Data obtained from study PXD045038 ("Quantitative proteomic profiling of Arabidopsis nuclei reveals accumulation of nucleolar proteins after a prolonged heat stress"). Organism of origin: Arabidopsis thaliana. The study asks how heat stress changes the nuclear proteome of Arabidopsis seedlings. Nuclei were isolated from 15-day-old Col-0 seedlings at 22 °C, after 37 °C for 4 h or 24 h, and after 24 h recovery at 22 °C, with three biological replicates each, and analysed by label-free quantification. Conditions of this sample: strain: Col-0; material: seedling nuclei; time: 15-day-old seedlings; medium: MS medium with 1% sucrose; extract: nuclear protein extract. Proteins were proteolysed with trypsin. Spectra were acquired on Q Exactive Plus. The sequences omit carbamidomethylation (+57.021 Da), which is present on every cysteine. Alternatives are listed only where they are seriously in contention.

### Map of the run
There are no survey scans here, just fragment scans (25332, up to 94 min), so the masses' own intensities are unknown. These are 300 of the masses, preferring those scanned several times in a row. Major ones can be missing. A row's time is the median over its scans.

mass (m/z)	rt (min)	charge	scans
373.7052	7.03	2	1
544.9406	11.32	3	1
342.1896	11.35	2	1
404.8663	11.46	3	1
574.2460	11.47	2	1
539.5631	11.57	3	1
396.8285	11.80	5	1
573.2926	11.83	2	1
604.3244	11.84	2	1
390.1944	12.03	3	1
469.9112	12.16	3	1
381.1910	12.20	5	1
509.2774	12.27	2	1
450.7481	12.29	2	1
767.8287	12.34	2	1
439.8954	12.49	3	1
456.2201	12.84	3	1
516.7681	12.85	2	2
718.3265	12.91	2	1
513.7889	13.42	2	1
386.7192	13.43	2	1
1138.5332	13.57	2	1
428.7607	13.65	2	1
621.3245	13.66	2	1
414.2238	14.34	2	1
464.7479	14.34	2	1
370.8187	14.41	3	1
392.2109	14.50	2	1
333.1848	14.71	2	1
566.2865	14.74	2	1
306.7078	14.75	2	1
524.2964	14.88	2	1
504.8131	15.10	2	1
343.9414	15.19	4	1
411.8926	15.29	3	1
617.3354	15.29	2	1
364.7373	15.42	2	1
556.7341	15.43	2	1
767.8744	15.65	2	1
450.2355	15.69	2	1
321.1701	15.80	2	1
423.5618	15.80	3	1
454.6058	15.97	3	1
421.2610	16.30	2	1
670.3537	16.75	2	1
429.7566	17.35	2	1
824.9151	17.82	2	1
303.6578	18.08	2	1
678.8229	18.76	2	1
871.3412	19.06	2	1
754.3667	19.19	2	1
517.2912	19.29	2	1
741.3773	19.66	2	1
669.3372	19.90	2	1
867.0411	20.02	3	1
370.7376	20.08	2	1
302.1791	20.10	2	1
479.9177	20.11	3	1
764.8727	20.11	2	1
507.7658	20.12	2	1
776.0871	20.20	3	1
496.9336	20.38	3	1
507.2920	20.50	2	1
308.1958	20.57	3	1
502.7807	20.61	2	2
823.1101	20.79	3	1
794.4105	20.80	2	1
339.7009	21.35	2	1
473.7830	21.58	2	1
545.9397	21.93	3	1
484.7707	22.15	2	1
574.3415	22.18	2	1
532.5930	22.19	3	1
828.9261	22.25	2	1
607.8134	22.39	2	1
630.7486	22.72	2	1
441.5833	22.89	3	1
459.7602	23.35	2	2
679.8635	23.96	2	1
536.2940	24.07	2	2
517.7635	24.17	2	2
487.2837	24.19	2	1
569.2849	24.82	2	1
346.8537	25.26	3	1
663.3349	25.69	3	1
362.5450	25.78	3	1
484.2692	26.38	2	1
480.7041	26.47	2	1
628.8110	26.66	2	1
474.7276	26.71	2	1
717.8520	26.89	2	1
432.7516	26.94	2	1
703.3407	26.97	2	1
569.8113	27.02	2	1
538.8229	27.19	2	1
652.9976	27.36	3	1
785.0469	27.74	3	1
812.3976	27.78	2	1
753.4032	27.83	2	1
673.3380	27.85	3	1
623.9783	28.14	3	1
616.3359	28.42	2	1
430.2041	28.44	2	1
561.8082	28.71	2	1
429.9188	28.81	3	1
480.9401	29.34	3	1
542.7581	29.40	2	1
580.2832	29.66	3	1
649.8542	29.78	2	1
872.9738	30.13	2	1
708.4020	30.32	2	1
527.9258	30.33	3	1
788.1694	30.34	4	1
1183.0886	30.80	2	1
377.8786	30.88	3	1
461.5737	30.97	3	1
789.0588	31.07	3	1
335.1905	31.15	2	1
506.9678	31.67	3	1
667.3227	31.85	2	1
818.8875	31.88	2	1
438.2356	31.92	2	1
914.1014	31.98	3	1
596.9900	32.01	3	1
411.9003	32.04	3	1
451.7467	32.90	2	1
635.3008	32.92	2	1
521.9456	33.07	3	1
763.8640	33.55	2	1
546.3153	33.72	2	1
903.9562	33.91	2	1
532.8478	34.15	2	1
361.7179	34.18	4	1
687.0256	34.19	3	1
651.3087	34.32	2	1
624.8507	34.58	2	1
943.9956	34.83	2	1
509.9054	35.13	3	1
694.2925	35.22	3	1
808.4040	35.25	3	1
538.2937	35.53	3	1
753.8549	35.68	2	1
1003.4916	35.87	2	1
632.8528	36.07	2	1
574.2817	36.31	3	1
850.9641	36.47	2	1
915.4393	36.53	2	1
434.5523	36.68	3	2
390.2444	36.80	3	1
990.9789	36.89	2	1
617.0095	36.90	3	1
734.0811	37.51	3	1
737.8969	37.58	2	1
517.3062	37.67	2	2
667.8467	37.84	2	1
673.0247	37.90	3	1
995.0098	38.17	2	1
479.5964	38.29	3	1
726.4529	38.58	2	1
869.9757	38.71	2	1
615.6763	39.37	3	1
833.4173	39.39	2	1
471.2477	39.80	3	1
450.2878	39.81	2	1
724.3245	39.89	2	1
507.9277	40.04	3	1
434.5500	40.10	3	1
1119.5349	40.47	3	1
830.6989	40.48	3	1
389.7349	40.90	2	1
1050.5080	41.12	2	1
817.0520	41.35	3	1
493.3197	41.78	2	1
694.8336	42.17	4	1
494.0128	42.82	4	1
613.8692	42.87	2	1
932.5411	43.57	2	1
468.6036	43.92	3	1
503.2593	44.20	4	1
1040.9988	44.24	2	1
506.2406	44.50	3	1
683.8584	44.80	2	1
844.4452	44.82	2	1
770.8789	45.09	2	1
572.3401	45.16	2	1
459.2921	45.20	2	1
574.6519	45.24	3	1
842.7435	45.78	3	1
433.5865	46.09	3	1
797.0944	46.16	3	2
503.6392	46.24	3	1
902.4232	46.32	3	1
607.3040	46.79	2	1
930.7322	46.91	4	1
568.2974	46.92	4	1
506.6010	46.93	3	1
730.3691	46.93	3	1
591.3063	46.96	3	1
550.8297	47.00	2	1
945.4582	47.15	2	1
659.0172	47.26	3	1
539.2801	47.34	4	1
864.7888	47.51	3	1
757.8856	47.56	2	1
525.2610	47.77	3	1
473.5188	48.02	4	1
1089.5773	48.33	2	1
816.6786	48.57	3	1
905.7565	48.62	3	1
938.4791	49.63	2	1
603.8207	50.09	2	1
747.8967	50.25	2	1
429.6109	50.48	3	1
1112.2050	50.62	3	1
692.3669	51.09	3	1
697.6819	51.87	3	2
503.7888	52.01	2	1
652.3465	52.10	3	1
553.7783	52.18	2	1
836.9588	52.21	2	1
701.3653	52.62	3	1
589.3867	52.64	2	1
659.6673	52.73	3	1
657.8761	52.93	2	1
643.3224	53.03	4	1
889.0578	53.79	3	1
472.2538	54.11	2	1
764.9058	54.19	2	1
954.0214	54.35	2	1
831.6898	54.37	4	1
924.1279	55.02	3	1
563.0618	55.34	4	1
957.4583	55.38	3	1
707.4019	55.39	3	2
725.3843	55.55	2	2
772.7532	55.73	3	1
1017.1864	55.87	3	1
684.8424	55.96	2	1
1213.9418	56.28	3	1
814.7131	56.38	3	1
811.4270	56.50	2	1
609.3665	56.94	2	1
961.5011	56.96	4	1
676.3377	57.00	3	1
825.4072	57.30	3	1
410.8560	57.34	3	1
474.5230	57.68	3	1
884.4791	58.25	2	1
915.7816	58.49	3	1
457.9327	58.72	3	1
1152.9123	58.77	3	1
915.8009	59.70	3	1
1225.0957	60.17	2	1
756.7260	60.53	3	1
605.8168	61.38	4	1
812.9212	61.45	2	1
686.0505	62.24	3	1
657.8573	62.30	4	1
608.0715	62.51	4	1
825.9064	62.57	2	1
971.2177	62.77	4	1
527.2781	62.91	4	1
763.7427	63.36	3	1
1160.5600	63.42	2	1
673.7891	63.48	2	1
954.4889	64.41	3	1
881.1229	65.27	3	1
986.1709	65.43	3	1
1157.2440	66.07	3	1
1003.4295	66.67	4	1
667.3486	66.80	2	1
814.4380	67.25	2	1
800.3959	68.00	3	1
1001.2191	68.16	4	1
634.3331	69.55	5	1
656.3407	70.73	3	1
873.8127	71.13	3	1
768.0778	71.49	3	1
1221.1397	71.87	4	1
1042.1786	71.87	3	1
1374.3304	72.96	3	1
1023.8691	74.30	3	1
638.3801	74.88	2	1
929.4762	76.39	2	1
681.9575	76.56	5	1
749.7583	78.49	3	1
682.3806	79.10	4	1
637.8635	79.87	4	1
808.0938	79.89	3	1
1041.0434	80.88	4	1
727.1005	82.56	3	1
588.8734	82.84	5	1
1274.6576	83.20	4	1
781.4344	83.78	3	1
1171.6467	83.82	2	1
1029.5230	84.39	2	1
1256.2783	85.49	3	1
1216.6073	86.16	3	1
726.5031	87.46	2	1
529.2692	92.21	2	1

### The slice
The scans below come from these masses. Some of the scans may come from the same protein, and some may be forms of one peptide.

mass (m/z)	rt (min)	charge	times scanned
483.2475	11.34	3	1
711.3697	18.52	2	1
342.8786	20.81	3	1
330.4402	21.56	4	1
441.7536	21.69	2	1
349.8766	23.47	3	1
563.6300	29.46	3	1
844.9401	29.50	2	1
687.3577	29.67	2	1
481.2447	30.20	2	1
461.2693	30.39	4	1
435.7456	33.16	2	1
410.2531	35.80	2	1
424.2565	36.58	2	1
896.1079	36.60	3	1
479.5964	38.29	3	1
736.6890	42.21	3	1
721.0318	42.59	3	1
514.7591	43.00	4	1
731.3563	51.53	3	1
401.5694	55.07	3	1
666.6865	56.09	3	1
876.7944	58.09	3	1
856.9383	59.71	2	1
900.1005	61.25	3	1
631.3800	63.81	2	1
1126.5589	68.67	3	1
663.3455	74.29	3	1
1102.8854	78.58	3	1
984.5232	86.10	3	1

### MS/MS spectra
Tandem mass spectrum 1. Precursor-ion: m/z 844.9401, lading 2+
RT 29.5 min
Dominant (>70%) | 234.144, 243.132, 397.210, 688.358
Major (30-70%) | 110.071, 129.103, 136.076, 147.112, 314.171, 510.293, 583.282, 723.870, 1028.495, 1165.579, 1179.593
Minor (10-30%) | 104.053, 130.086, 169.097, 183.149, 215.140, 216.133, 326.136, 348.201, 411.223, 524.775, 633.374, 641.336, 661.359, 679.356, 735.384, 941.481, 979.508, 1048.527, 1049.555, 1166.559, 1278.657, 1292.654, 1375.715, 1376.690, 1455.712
What each peak is: 234.144 y2, 243.132 b2, 397.210 y3, 688.358 y12^2, 723.870 y13^2, 1028.495 y9, 583.282 y10^2, 136.076 imm Y, 1165.579 y10, 129.103 y1-H2O, 147.112 y1, 1179.593 b11, 110.071 imm H, 510.293 y4, 314.171 b3, 1292.654 b12, 215.140 a2, 1048.527 b10, 216.133 y2-H2O, 941.481 y8, 1375.715 y12, 641.336 y5, 661.359 b6, 130.086 y1-NH3, 411.223 b4, 1455.712 b13, 348.201 int PIH, 524.775 b10^2, 169.097 int AP, 633.374 a6, 1278.657 y11, 679.356 y12-H2O^2, 104.053 imm M
Sequence: IEAPIHSSNVMLYSK (confident)

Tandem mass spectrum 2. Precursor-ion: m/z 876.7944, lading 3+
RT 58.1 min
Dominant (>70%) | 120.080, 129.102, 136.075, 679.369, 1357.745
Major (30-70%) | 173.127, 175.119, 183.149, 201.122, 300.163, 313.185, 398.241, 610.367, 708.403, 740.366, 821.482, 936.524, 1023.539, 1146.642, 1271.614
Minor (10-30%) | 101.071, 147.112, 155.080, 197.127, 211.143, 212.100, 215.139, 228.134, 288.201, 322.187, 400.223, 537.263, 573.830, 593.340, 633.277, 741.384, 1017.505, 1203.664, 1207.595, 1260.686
What each peak is: 1357.745 y13, 679.369 y13^2, 120.080 imm F, 173.127 int LS-CO, 740.366 b7, 936.524 y8, 1146.642 y10, 175.119 y1, 821.482 y7, 708.403 y6, 183.149 int PL-CO, 300.163 b3, 201.122 int LS, 1023.539 b10, 1271.614 b12, 1260.686 y12, 593.340 b6, 211.143 int PL, 155.080 int PG, 573.830 y10^2, 537.263 int PGGPLD, 1203.664 y11, 197.127 int PV, 322.187 y2
Sequence: KGNPPVM[Oxidation]PSVM[Oxidation]TPGGPLDLSSVLFR (confident)

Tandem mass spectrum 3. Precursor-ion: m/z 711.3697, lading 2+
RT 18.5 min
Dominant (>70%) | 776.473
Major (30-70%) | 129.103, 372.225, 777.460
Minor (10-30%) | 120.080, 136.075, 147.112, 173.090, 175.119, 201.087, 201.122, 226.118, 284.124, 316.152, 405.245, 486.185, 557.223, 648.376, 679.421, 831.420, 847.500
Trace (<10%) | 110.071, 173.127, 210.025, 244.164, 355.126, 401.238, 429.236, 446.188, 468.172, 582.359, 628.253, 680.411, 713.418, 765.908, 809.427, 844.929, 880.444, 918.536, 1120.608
What each peak is: 776.473 y7, 372.225 y3, 129.103 y1-H2O, 847.500 y8, 679.421 y6, 201.087 b2, 284.124 b3-H2O, 486.185 b5-H2O, 147.112 y1, 173.090 a2, 557.223 b6-H2O, 226.118 int PQ, 628.253 b7-H2O, 582.359 y5, 918.536 y9, 1120.608 y11
Sequence: EATSDAAPPPLPQK (confident)

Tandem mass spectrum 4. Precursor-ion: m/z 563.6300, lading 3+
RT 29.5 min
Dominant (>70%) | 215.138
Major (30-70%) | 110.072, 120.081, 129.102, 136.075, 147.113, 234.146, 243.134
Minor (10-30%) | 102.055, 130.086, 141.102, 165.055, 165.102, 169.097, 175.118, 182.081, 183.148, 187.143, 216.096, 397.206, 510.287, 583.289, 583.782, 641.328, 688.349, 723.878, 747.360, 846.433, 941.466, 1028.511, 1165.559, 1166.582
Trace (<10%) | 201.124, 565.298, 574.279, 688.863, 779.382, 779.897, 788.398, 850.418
The same neutral mass as scan 1, at another charge and at about the same time. Recurring here: that scan's y4, y5, y8, y9, y10, y10^2, y12^2 and y13^2.
What each peak is: 215.138 a2, 243.134 b2, 136.075 imm Y, 129.102 y1-H2O, 110.072 imm H, 234.146 y2, 147.113 y1, 1028.511 y9, 397.206 y3, 583.289 y10^2, 723.878 y13^2, 1165.559 y10, 130.086 y1-NH3, 102.055 imm E, 688.349 y12^2, 169.097 int AP, 510.287 y4, 641.328 y5, 141.102 int AP-CO, 941.466 y8, 779.382 y14-H2O^2, 788.398 y14^2, 779.897 y14-NH3^2, 574.279 y10-H2O^2
Sequence: IEAPIHSSNVMLYSK (confident)

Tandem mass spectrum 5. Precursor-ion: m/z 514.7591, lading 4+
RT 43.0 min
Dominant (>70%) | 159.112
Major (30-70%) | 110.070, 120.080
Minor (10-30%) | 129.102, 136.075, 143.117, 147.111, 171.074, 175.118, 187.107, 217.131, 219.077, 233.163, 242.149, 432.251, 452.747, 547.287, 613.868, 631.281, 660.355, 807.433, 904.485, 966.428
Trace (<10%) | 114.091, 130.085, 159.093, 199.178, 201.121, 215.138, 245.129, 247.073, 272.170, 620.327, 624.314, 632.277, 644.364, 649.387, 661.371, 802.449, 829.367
What each peak is: 159.112 a2, 110.070 imm H, 120.080 imm F, 904.485 y8, 807.433 y7, 187.107 b2, 217.131 int PF-CO, 175.118 y1, 452.747 y8^2, 547.287 y5, 432.251 y4, 245.129 int PF, 201.121 int LS, 620.327 y11^2
Sequence: SVDFRPDPTHPFLDLSGR (fairly confident)

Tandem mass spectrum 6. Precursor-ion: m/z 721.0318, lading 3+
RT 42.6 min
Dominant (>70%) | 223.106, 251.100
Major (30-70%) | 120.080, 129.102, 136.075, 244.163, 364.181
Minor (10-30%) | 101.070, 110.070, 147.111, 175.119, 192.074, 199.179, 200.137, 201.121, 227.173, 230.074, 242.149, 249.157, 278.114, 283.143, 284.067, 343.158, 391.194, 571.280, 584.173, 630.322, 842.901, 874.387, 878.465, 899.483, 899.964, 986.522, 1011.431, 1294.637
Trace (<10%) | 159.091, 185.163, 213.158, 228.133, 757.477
What each peak is: 223.106 a2, 251.100 b2, 136.075 imm Y, 129.102 y1-H2O, 364.181 b3, 147.111 y1, 199.179 int IL-CO, 110.070 imm H, 1011.431 y9, 842.901 y15^2, 227.173 int IL, 571.280 y5, 874.387 y8, 391.194 int LYN, 278.114 int YN, 200.137 int NI-CO, 1294.637 y12, 228.133 int NI
Sequence: SYILYNIGLIHTSN[Deamidated]GEHTK (leaning)

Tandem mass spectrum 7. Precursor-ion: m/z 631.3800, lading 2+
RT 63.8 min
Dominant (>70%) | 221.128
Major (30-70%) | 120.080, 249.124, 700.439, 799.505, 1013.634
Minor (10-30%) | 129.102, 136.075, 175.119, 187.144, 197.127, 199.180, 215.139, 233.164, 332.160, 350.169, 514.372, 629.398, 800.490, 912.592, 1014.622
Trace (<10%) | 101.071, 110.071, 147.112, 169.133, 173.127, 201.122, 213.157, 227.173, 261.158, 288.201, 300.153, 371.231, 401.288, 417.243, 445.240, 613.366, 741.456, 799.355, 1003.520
What each peak is: 221.128 a2, 799.505 y7, 120.080 imm F, 700.439 y6, 1013.634 y9, 249.124 b2, 332.160 b3-H2O, 514.372 y4, 350.169 b3, 175.119 y1, 187.144 int TI-CO, 912.592 y8, 629.398 y5, 215.139 int TI, 197.127 int TI-H2O, 445.240 b4-H2O, 300.153 int ADI, 401.288 y3, 288.201 y2
Sequence: TFTIVADILLR (confident)

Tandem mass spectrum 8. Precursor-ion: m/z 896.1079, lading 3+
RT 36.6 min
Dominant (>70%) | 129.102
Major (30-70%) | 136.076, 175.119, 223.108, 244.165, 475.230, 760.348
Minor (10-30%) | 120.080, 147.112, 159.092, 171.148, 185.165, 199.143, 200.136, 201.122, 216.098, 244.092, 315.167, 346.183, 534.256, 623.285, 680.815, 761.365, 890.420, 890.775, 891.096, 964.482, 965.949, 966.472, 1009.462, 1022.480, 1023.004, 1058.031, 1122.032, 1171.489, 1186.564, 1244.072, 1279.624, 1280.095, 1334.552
What each peak is: 175.119 y1, 475.230 y4, 760.348 y7, 315.167 b3, 1058.031 y19^2, 1279.624 y23^2, 1244.072 y22^2, 965.949 y17^2, 890.420 p-NH3^3, 200.136 b2, 1186.564 y21^2, 623.285 y11^2, 1122.032 y20^2, 680.815 y12^2, 346.183 y3
Sequence: KADEQALSQLLEDRDVDAVDENGR (confident)

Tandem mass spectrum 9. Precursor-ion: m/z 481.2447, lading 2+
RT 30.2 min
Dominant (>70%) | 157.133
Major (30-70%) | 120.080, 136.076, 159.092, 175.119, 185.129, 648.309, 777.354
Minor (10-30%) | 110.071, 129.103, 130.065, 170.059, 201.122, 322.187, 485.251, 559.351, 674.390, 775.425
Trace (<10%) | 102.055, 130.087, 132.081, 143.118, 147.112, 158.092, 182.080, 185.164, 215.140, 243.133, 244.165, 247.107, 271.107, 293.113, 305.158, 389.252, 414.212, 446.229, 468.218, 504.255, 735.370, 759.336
What each peak is: 157.133 a2, 777.354 y5, 136.076 imm Y, 648.309 y4, 185.129 b2, 120.080 imm F, 175.119 y1, 485.251 y3, 322.187 y2, 305.158 y2-NH3, 215.140 int LE-CO, 102.055 imm E, 243.133 int LE, 158.092 y1-NH3, 293.113 int EY
Sequence: ALEYYFR (confident)

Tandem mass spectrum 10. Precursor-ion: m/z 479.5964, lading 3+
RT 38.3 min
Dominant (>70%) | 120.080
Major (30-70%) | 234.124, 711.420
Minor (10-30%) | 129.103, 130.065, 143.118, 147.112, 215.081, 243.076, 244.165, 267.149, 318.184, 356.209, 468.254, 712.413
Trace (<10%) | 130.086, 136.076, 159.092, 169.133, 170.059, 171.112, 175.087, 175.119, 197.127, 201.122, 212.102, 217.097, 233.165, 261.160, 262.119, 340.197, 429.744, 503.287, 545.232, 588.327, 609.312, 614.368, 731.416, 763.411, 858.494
What each peak is: 120.080 imm F, 711.420 y6, 234.124 a2, 129.103 y1-H2O, 244.165 y2, 468.254 int PNKQ, 356.209 y6^2, 318.184 int FGL, 147.112 y1, 143.118 int GL-CO, 858.494 y7, 503.287 y8^2, 429.744 y7^2, 588.327 y10^2, 130.086 y1-NH3, 340.197 int PNK, 233.165 int LF-CO, 262.119 b2, 614.368 y5, 261.160 int LF, 171.112 int GL, 212.102 int PN
Sequence: NFGLFFPNKQPK (confident)

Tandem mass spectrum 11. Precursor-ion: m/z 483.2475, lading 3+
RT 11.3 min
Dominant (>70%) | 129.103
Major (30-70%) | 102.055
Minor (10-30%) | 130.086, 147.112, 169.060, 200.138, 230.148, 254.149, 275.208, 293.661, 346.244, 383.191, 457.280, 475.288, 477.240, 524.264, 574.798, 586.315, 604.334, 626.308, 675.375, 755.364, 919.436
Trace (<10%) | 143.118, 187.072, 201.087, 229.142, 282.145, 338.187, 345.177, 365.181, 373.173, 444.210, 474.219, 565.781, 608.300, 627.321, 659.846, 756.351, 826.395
What each peak is: 129.103 y1-H2O, 102.055 a1, 475.288 y4, 755.364 b7-H2O, 604.334 y5, 574.798 y10^2, 147.112 y1, 346.244 y3, 626.308 b6-H2O, 919.436 y8, 383.191 b4-H2O, 477.240 p-H2O^3, 230.148 int TK, 200.138 int AK, 524.264 y9^2, 586.315 y5-H2O, 130.086 y1-NH3, 675.375 y6, 169.060 b2-H2O, 293.661 y5-H2O^2, 275.208 y2, 457.280 y4-H2O, 345.177 int TKD, 826.395 b8-H2O, 756.351 b7-NH3, 282.145 b3-H2O, 373.173 int KDE, 565.781 y10-H2O^2, 338.187 y6^2, 187.072 b2, 201.087 int EA, 229.142 y4-H2O^2, 659.846 y12^2, 474.219 int TKDE, 444.210 int KDEA
Sequence: EGITKDEAEEAKK (confident)

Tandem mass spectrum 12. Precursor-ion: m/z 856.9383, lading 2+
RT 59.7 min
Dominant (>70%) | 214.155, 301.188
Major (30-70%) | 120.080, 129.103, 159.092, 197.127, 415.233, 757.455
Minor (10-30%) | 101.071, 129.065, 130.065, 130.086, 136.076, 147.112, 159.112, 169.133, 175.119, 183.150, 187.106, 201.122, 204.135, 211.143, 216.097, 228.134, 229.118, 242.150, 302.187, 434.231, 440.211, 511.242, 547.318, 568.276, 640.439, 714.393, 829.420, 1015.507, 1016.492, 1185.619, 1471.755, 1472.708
What each peak is: 301.188 y3, 214.155 a2, 159.092 imm W, 415.233 y4, 129.103 y1-H2O, 242.150 b2, 216.097 int TN, 147.112 y1, 511.242 b5-NH3, 1015.507 y8, 1185.619 y10, 204.135 y2, 129.065 int AG, 568.276 b6-NH3, 187.106 y2-NH3, 829.420 y7, 714.393 y6, 1471.755 y13, 228.134 int LN, 440.211 b4-NH3, 101.071 a1, 130.086 y1-NH3
Sequence: QITNAGLWDWLNPGK (confident)

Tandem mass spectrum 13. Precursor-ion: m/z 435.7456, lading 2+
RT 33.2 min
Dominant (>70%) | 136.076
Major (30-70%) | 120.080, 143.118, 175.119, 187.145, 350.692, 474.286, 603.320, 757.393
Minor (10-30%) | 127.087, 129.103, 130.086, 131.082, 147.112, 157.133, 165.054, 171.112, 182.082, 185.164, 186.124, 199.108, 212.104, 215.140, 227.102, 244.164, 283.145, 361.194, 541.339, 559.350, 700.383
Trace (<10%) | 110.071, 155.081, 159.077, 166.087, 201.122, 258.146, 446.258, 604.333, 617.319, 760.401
What each peak is: 175.119 y1, 757.393 y6, 143.118 a2, 350.692 y5^2, 603.320 y4, 474.286 y3, 700.383 y5, 171.112 b2, 361.194 y2
Sequence: LGPELWR (confident)

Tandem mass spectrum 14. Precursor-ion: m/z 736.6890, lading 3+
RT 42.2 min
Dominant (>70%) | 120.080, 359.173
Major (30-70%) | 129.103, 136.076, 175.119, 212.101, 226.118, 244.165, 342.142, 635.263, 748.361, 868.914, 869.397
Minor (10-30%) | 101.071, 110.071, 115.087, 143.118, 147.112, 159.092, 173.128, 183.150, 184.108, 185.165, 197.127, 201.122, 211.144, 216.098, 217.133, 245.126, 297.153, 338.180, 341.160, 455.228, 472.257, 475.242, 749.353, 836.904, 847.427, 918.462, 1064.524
What each peak is: 120.080 imm F, 359.173 b3, 212.101 b2, 136.076 imm Y, 748.361 y5, 342.142 b3-NH3, 226.118 int PQ, 175.119 y1, 868.914 y14^2, 918.462 y7, 472.257 b4, 847.427 y6, 341.160 b3-H2O, 836.904 y14-CH4SO^2, 455.228 b4-NH3, 338.180 y2, 110.071 imm H, 184.108 a2, 475.242 y3, 183.150 int LP-CO, 101.071 imm Q, 211.144 int LP
Sequence: NPFLPQAFNNM[Oxidation]AVICHYR (confident)

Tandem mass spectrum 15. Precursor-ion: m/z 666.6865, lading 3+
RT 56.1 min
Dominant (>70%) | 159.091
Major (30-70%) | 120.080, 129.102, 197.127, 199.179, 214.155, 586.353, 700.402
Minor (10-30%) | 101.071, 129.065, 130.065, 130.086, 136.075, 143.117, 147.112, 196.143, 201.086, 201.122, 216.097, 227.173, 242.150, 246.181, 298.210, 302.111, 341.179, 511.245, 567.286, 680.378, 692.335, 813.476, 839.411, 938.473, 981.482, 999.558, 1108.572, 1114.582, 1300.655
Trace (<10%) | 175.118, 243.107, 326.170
What each peak is: 159.091 imm W, 214.155 a2, 586.353 y5, 129.102 y1-H2O, 700.402 y6, 216.097 int TN, 147.112 y1, 813.476 y7, 1114.582 y9, 129.065 int AG, 680.378 b7-H2O, 341.179 int PDK, 981.482 b9-H2O, 999.558 y8, 567.286 b6-H2O, 101.071 a1, 242.150 b2, 130.086 y1-NH3, 302.111 int WD, 246.181 y2, 511.245 b5-NH3, 1300.655 y10, 326.170 b3-NH3, 243.107 int NAG
Sequence: QITNAGLWDWLNPDKVK (confident)

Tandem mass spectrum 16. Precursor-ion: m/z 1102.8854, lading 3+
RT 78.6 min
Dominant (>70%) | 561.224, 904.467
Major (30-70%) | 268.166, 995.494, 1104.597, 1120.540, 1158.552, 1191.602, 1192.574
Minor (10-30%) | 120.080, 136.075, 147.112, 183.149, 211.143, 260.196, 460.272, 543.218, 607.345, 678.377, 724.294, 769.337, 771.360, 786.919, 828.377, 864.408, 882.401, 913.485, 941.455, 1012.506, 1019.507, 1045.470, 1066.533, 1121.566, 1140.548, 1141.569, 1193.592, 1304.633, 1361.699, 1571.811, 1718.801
What each peak is: nothing assigned
Sequence: not identified

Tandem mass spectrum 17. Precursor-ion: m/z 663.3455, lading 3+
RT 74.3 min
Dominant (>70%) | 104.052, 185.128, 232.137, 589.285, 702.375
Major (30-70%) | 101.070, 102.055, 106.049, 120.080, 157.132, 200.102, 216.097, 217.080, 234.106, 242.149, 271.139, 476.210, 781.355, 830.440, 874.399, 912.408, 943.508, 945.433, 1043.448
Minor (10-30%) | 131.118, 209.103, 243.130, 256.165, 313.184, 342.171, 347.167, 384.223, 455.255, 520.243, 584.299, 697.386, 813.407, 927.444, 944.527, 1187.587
What each peak is: 185.128 b2, 216.097 y2-H2O, 157.132 a2, 234.106 y2, 217.080 y2-NH3, 101.070 imm Q, 271.139 int AQA, 102.055 imm E, 106.049 y1, 945.433 b10, 874.399 b9, 313.184 int IAQ, 384.223 int IAQA, 342.171 int AQAA, 927.444 b10-H2O, 1187.587 b12, 256.165 int AAL
Sequence: LASASSVEEALEIAQAALQS (fairly confident)
Likely interfering peptide: AHPDVFNMMLQILEDGR (3+, m/z 662.66): 209.103 b2, 232.137 y2, 347.167 y3, 589.285 y5, 702.375 y6, 781.355 b7, 943.508 y8

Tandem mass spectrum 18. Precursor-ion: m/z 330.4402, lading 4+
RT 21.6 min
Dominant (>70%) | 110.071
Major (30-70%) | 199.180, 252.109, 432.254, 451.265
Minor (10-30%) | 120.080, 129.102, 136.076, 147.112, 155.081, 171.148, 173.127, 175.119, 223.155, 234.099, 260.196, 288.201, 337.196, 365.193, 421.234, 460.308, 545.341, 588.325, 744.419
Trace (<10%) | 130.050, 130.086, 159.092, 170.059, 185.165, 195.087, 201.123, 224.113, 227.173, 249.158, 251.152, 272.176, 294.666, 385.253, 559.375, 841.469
What each peak is: 110.071 imm H, 451.265 y3, 252.109 int GGH, 175.119 y1, 588.325 y4, 136.076 imm Y, 365.193 b4, 421.234 y7^2, 337.196 a4, 744.419 y6, 288.201 y2, 294.666 y4^2, 841.469 y7
Sequence: IGGHLPGVHYIR (confident)

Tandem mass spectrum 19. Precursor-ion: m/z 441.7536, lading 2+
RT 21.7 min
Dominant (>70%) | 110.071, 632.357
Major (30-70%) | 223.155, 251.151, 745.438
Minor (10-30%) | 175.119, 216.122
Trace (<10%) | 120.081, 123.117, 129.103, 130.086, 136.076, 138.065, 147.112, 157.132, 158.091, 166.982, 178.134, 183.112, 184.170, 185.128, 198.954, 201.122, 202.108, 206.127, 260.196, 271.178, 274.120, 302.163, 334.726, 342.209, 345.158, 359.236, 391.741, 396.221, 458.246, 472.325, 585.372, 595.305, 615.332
What each peak is: 110.071 imm H, 632.357 y5, 223.155 a2, 745.438 y6, 251.151 b2, 175.119 y1, 472.325 y4, 595.305 b5, 345.158 int CLA, 185.128 int LA, 274.120 int LC, 157.132 int LA-CO, 158.091 y1-NH3, 359.236 y3, 615.332 y5-NH3, 271.178 y2-NH3, 458.246 int LCLA, 342.209 y3-NH3
Sequence: HLCLAIR (confident)

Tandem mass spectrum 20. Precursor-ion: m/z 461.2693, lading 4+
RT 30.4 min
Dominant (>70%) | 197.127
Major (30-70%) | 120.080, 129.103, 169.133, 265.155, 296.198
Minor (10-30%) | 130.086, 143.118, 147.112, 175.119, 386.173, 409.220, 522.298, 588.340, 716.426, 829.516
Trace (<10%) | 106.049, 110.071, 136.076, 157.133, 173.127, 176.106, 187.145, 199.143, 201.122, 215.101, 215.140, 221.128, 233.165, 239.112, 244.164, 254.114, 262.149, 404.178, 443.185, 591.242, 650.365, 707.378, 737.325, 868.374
What each peak is: 120.080 imm F, 129.103 y1-H2O, 147.112 y1, 716.426 y6, 130.086 y1-NH3, 588.340 y5, 829.516 y7, 110.071 imm H, 233.165 a2
Sequence: IFTHNSTIVIKDVNLK (fairly confident)

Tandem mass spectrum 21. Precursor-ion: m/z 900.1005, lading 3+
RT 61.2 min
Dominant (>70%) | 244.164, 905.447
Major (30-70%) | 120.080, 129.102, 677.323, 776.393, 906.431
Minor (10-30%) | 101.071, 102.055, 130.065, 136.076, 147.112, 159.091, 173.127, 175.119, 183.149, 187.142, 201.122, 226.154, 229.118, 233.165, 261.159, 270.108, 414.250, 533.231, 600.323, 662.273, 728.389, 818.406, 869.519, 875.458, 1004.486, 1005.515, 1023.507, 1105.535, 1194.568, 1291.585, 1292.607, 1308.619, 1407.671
What each peak is: 244.164 y2, 905.447 y8, 129.102 y1-H2O, 120.080 imm F, 677.323 y6, 776.393 y7, 159.091 imm W, 201.122 int TV, 147.112 y1, 1291.585 b10-NH3, 1105.535 y10, 173.127 int TV-CO, 1308.619 b10, 1004.486 y9, 414.250 b3, 728.389 b5, 226.154 y2-H2O, 875.458 b6, 1194.568 b9, 229.118 int VE, 1407.671 b11, 1005.515 b7-NH3, 102.055 imm E, 600.323 b4, 101.071 imm Q
Sequence: KVWWQFFGDNVGETVEVGNFDPK (confident)

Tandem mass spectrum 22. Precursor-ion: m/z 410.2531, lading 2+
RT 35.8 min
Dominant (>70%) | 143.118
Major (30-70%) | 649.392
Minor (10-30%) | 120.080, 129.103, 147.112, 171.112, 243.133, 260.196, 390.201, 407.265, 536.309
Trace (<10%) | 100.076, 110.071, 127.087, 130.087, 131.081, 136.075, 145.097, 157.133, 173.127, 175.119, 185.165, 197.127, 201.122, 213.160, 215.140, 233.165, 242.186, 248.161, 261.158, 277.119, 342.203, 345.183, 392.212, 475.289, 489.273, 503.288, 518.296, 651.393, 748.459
What each peak is: 143.118 a2, 649.392 y5, 390.201 int LEF, 243.133 int LE, 171.112 b2, 147.112 y1, 120.080 imm F, 407.265 y3, 536.309 y4, 129.103 y1-H2O, 260.196 y2, 130.087 y1-NH3, 233.165 int FI-CO, 185.165 int VL-CO, 277.119 int EF, 215.140 int LE-CO, 748.459 y6, 518.296 y4-H2O, 489.273 int VLEF, 503.288 int LEFI, 213.160 int VL, 242.186 y2-H2O, 261.158 int FI, 342.203 int VLE
Sequence: AVLEFIK (confident)

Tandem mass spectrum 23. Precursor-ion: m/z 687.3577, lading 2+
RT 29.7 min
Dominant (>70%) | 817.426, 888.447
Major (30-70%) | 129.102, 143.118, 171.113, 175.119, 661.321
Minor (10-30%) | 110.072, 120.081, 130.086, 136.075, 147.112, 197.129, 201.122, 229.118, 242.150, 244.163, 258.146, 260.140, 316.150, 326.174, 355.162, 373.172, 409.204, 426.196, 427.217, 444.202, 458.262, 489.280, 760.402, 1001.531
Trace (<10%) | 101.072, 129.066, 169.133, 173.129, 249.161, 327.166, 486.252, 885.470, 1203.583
What each peak is: 817.426 y8, 888.447 y9, 661.321 y6, 143.118 a2, 175.119 y1, 171.113 b2, 373.172 b4, 489.280 y4, 760.402 y7, 355.162 b4-H2O, 316.150 int LSD, 1001.531 y10, 201.122 int LS, 242.150 int LAG, 458.262 a5, 409.204 y8^2, 229.118 int DL, 258.146 b3, 173.129 int LS-CO, 1203.583 y12, 101.072 int AG-CO, 486.252 b5, 129.066 int AG
Sequence: GLSDLAGVGDNTVR (confident)

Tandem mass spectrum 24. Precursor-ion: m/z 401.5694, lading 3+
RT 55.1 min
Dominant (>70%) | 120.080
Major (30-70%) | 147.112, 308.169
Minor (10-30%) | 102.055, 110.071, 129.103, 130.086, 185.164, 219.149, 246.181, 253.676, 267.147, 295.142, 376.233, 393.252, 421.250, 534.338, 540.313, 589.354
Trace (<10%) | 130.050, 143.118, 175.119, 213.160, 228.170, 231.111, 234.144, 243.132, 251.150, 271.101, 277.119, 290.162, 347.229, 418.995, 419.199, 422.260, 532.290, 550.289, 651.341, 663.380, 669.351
What each peak is: 120.080 imm F, 147.112 y1, 308.169 b3, 110.071 imm H, 246.181 y2, 393.252 y3, 129.103 y1-H2O, 540.313 y4, 421.250 b4, 130.086 y1-NH3, 295.142 int FF, 534.338 b5, 102.055 imm E, 267.147 int FF-CO, 251.150 int LH, 290.162 b3-H2O, 651.341 y5-H2O, 663.380 b6, 143.118 a2, 669.351 y5, 228.170 y2-H2O, 243.132 int LE, 277.119 int EF
Sequence: GLHLLEFFVK (confident)

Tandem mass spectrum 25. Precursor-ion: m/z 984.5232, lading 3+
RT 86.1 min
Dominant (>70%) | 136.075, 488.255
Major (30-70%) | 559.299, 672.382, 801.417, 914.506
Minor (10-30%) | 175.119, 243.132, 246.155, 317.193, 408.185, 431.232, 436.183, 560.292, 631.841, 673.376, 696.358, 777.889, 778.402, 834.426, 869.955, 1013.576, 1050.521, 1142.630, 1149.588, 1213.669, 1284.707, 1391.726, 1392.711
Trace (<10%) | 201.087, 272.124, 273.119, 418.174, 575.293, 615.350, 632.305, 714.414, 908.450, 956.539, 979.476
What each peak is: 488.255 y5, 136.075 imm Y, 559.299 y6, 801.417 y8, 914.506 y9, 672.382 y7, 1013.576 y10, 436.183 b5, 175.119 y1, 1213.669 y12, 431.232 y4, 1142.630 y11, 1284.707 y13, 1391.726 b14, 243.132 int LE, 1149.588 b12, 246.155 y2, 408.185 a5, 317.193 y3, 1050.521 b11, 632.305 b7, 418.174 b5-H2O, 273.119 int GSGA, 615.350 int PVYLAA, 908.450 b9, 272.124 int AAE, 201.087 int AE, 979.476 b10
Sequence: YGSGAPVYLAAVLEYLAAEVLELAGNAAR (confident)

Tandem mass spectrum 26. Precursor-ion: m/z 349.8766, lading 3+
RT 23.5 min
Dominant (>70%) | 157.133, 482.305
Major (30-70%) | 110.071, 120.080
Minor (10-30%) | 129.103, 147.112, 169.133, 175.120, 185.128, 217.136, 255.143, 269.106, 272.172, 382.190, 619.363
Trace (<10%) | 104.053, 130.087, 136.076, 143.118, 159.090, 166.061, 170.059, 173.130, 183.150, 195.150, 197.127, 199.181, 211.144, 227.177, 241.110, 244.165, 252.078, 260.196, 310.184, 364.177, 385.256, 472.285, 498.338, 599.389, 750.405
What each peak is: 482.305 y4, 157.133 a2, 110.071 imm H, 269.106 int MH, 619.363 y5, 382.190 int IMH, 175.120 y1, 272.172 y2, 255.143 y2-NH3, 185.128 b2, 199.181 int II-CO, 310.184 y5^2, 385.256 y3, 241.110 int MH-CO, 750.405 y6, 183.150 int PL-CO, 104.053 imm M, 211.144 int PL, 227.177 int II
Sequence: AIIMHPLPR (confident)

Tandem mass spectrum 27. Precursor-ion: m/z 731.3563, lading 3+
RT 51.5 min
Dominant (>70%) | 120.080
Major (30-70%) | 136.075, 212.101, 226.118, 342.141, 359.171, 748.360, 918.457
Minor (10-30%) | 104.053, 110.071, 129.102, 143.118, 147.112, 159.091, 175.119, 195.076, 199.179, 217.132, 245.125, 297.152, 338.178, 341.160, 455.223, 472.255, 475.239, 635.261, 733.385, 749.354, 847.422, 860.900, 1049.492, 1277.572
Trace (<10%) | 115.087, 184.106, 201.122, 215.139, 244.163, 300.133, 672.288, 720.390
Compared with scan 14, the neutral mass is about 16.00 Da lighter. Shared peaks include scan 14's b3, b4, y1, y2, y3, y5, y6 and y7. Shifted by that mass, divided by the ion's charge: scan 14's y14^2 to 860.900.
What each peak is: 120.080 imm F, 359.171 b3, 136.075 imm Y, 212.101 b2, 342.141 b3-NH3, 226.118 int PQ, 918.457 y7, 748.360 y5, 847.422 y6, 635.261 y4, 175.119 y1, 297.152 int PQA, 860.900 y14^2, 472.255 b4, 245.125 int PF, 341.160 b3-H2O, 338.178 y2, 110.071 imm H, 104.053 imm M, 455.223 b4-NH3, 1049.492 y8, 475.239 y3, 1277.572 y10, 195.076 b2-NH3, 217.132 int PF-CO, 184.106 a2
Sequence: NPFLPQAFNNMAVICHYR (confident)

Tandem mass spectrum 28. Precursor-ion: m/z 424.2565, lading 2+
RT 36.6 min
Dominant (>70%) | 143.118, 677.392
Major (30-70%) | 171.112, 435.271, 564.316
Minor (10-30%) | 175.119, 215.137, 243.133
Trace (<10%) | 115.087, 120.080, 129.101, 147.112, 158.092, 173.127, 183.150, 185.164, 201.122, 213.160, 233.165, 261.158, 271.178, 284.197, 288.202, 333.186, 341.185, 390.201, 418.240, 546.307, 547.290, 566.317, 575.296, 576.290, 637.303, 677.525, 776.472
What each peak is: 143.118 a2, 677.392 y5, 564.316 y4, 171.112 b2, 435.271 y3, 175.119 y1, 243.133 int LE, 215.137 int LE-CO, 120.080 imm F, 288.202 y2, 390.201 int LEF, 271.178 y2-NH3, 418.240 y3-NH3, 185.164 int VL-CO, 233.165 int FI-CO, 546.307 y4-H2O, 284.197 b3, 547.290 y4-NH3, 158.092 y1-NH3, 776.472 y6, 213.160 int VL, 261.158 int FI
Sequence: AVLEFIR (confident)

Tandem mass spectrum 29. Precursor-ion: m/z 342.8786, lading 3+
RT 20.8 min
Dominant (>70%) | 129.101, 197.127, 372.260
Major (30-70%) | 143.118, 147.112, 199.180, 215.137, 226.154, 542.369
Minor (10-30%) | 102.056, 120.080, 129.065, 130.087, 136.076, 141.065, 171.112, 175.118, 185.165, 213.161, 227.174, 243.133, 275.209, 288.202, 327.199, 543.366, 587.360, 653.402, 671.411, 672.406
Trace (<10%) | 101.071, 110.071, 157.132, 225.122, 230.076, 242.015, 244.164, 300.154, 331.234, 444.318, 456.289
What each peak is: 372.260 y3, 129.101 y1-H2O, 215.137 a2, 542.369 y5, 147.112 y1, 671.411 y6, 243.133 b2, 130.087 y1-NH3, 327.199 y6-H2O^2, 275.209 y2, 102.056 a1, 653.402 y6-H2O, 300.154 int IEG, 225.122 b2-H2O
Sequence: ELIEGLPKK (confident)

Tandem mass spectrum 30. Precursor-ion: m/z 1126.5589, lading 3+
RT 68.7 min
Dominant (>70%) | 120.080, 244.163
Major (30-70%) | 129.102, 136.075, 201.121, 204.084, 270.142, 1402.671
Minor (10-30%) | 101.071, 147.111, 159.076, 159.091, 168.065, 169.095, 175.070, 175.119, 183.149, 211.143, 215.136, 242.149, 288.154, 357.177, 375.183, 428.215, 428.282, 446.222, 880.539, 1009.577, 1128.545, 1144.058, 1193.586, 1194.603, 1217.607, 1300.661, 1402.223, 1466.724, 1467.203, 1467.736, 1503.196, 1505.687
What each peak is: nothing assigned
Sequence: no confident match

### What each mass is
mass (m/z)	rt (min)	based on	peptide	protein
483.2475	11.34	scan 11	EGITKDEAEEAKK	RPL12A (or a close relative)
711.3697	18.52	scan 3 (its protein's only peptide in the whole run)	EATSDAAPPPLPQK	Activator of Hsp90 ATPase AHSA1-like N-terminal domain-containing protein (A0A178UFG4) (rests on one peptide)
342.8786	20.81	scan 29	ELIEGLPKK	RPL12A (or a close relative)
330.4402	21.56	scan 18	IGGHLPGVHYIR	MDAR5
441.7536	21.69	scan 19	HLCLAIR	At5g27670
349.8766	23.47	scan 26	AIIMHPLPR	PYRB
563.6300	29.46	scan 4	IEAPIHSSNVMLYSK	RPL24
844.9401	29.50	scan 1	IEAPIHSSNVMLYSK	RPL24
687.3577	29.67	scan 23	GLSDLAGVGDNTVR	hypothetical protein (A0A7G2F0J1)
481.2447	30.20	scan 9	ALEYYFR	ycf3
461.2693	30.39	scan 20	IFTHNSTIVIKDVNLK	RPL24
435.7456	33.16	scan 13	LGPELWR	MOS4
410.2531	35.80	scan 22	AVLEFIK	a variant or close relative of hypothetical protein (A0A7G2F0J1)
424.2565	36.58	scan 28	AVLEFIR	hypothetical protein (A0A7G2F0J1)
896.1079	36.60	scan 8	KADEQALSQLLEDRDVDAVDENGR	CAO
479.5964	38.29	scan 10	NFGLFFPNKQPK	At4g16260
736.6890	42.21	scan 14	NPFLPQAFNNM[Oxidation]AVICHYR	ycf3
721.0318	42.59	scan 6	SYILYNIGLIHTSN[Deamidated]GEHTK (uncertain)	ycf3, if the peptide is right
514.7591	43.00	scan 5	SVDFRPDPTHPFLDLSGR	hypothetical protein (A0A7G2F0J1)
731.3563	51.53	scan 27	NPFLPQAFNNMAVICHYR	ycf3
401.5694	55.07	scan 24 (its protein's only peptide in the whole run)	GLHLLEFFVK	UspA domain-containing protein (A0A654G180) (rests on one peptide)
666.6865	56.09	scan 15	QITNAGLWDWLNPDKVK	a variant or close relative of hypothetical protein (A0A7G2F0J1)
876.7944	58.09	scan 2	KGNPPVM[Oxidation]PSVM[Oxidation]TPGGPLDLSSVLFR	CLPP6
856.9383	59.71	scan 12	QITNAGLWDWLNPGK	hypothetical protein (A0A7G2F0J1)
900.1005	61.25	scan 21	KVWWQFFGDNVGETVEVGNFDPK	MDAR5
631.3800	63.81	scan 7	TFTIVADILLR	ycf3
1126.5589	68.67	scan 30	unassigned	-
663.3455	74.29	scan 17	LASASSVEEALEIAQAALQS	MDAR5
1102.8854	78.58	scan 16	unassigned	-
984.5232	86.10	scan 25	YGSGAPVYLAAVLEYLAAEVLELAGNAAR	At5g27670

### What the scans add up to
- Scans 1, 4 and 20: 2 peptides of Large ribosomal subunit protein uL24c (RPL24, P92959). These scans cover residues 96-111 and 129-143 of its 198 residues.
- Scans 5, 12, 15, 22, 23 and 28: 6 peptides of hypothetical protein (AT9943_LOCUS16537, A0A7G2F0J1) or of its close relatives.
- Scans 7, 9, 14 and 27: 3 peptides of Photosystem I assembly protein Ycf3 (ycf3, P61843). These scans cover residues 14-24, 91-97 and 102-119 of its 168 residues. Scan 6 may belong here too.
- Scans 11 and 29: 2 peptides of Large ribosomal subunit protein bL12cz (RPL12A, P36210). These scans cover residues 156-164 and 167-179 of its 191 residues. Each could also come from a close relative.
- Scans 17, 18 and 21: 3 peptides of Monodehydroascorbate reductase, chloroplastic/mitochondrial (MDAR5, P92947). These scans cover residues 190-201, 410-432 and 474-493 of its 493 residues.
- Scans 19 and 25: 2 peptides of Probable histone H2A.5 (At5g27670, Q94F49). These scans cover residues 54-82 and 93-99 of its 150 residues.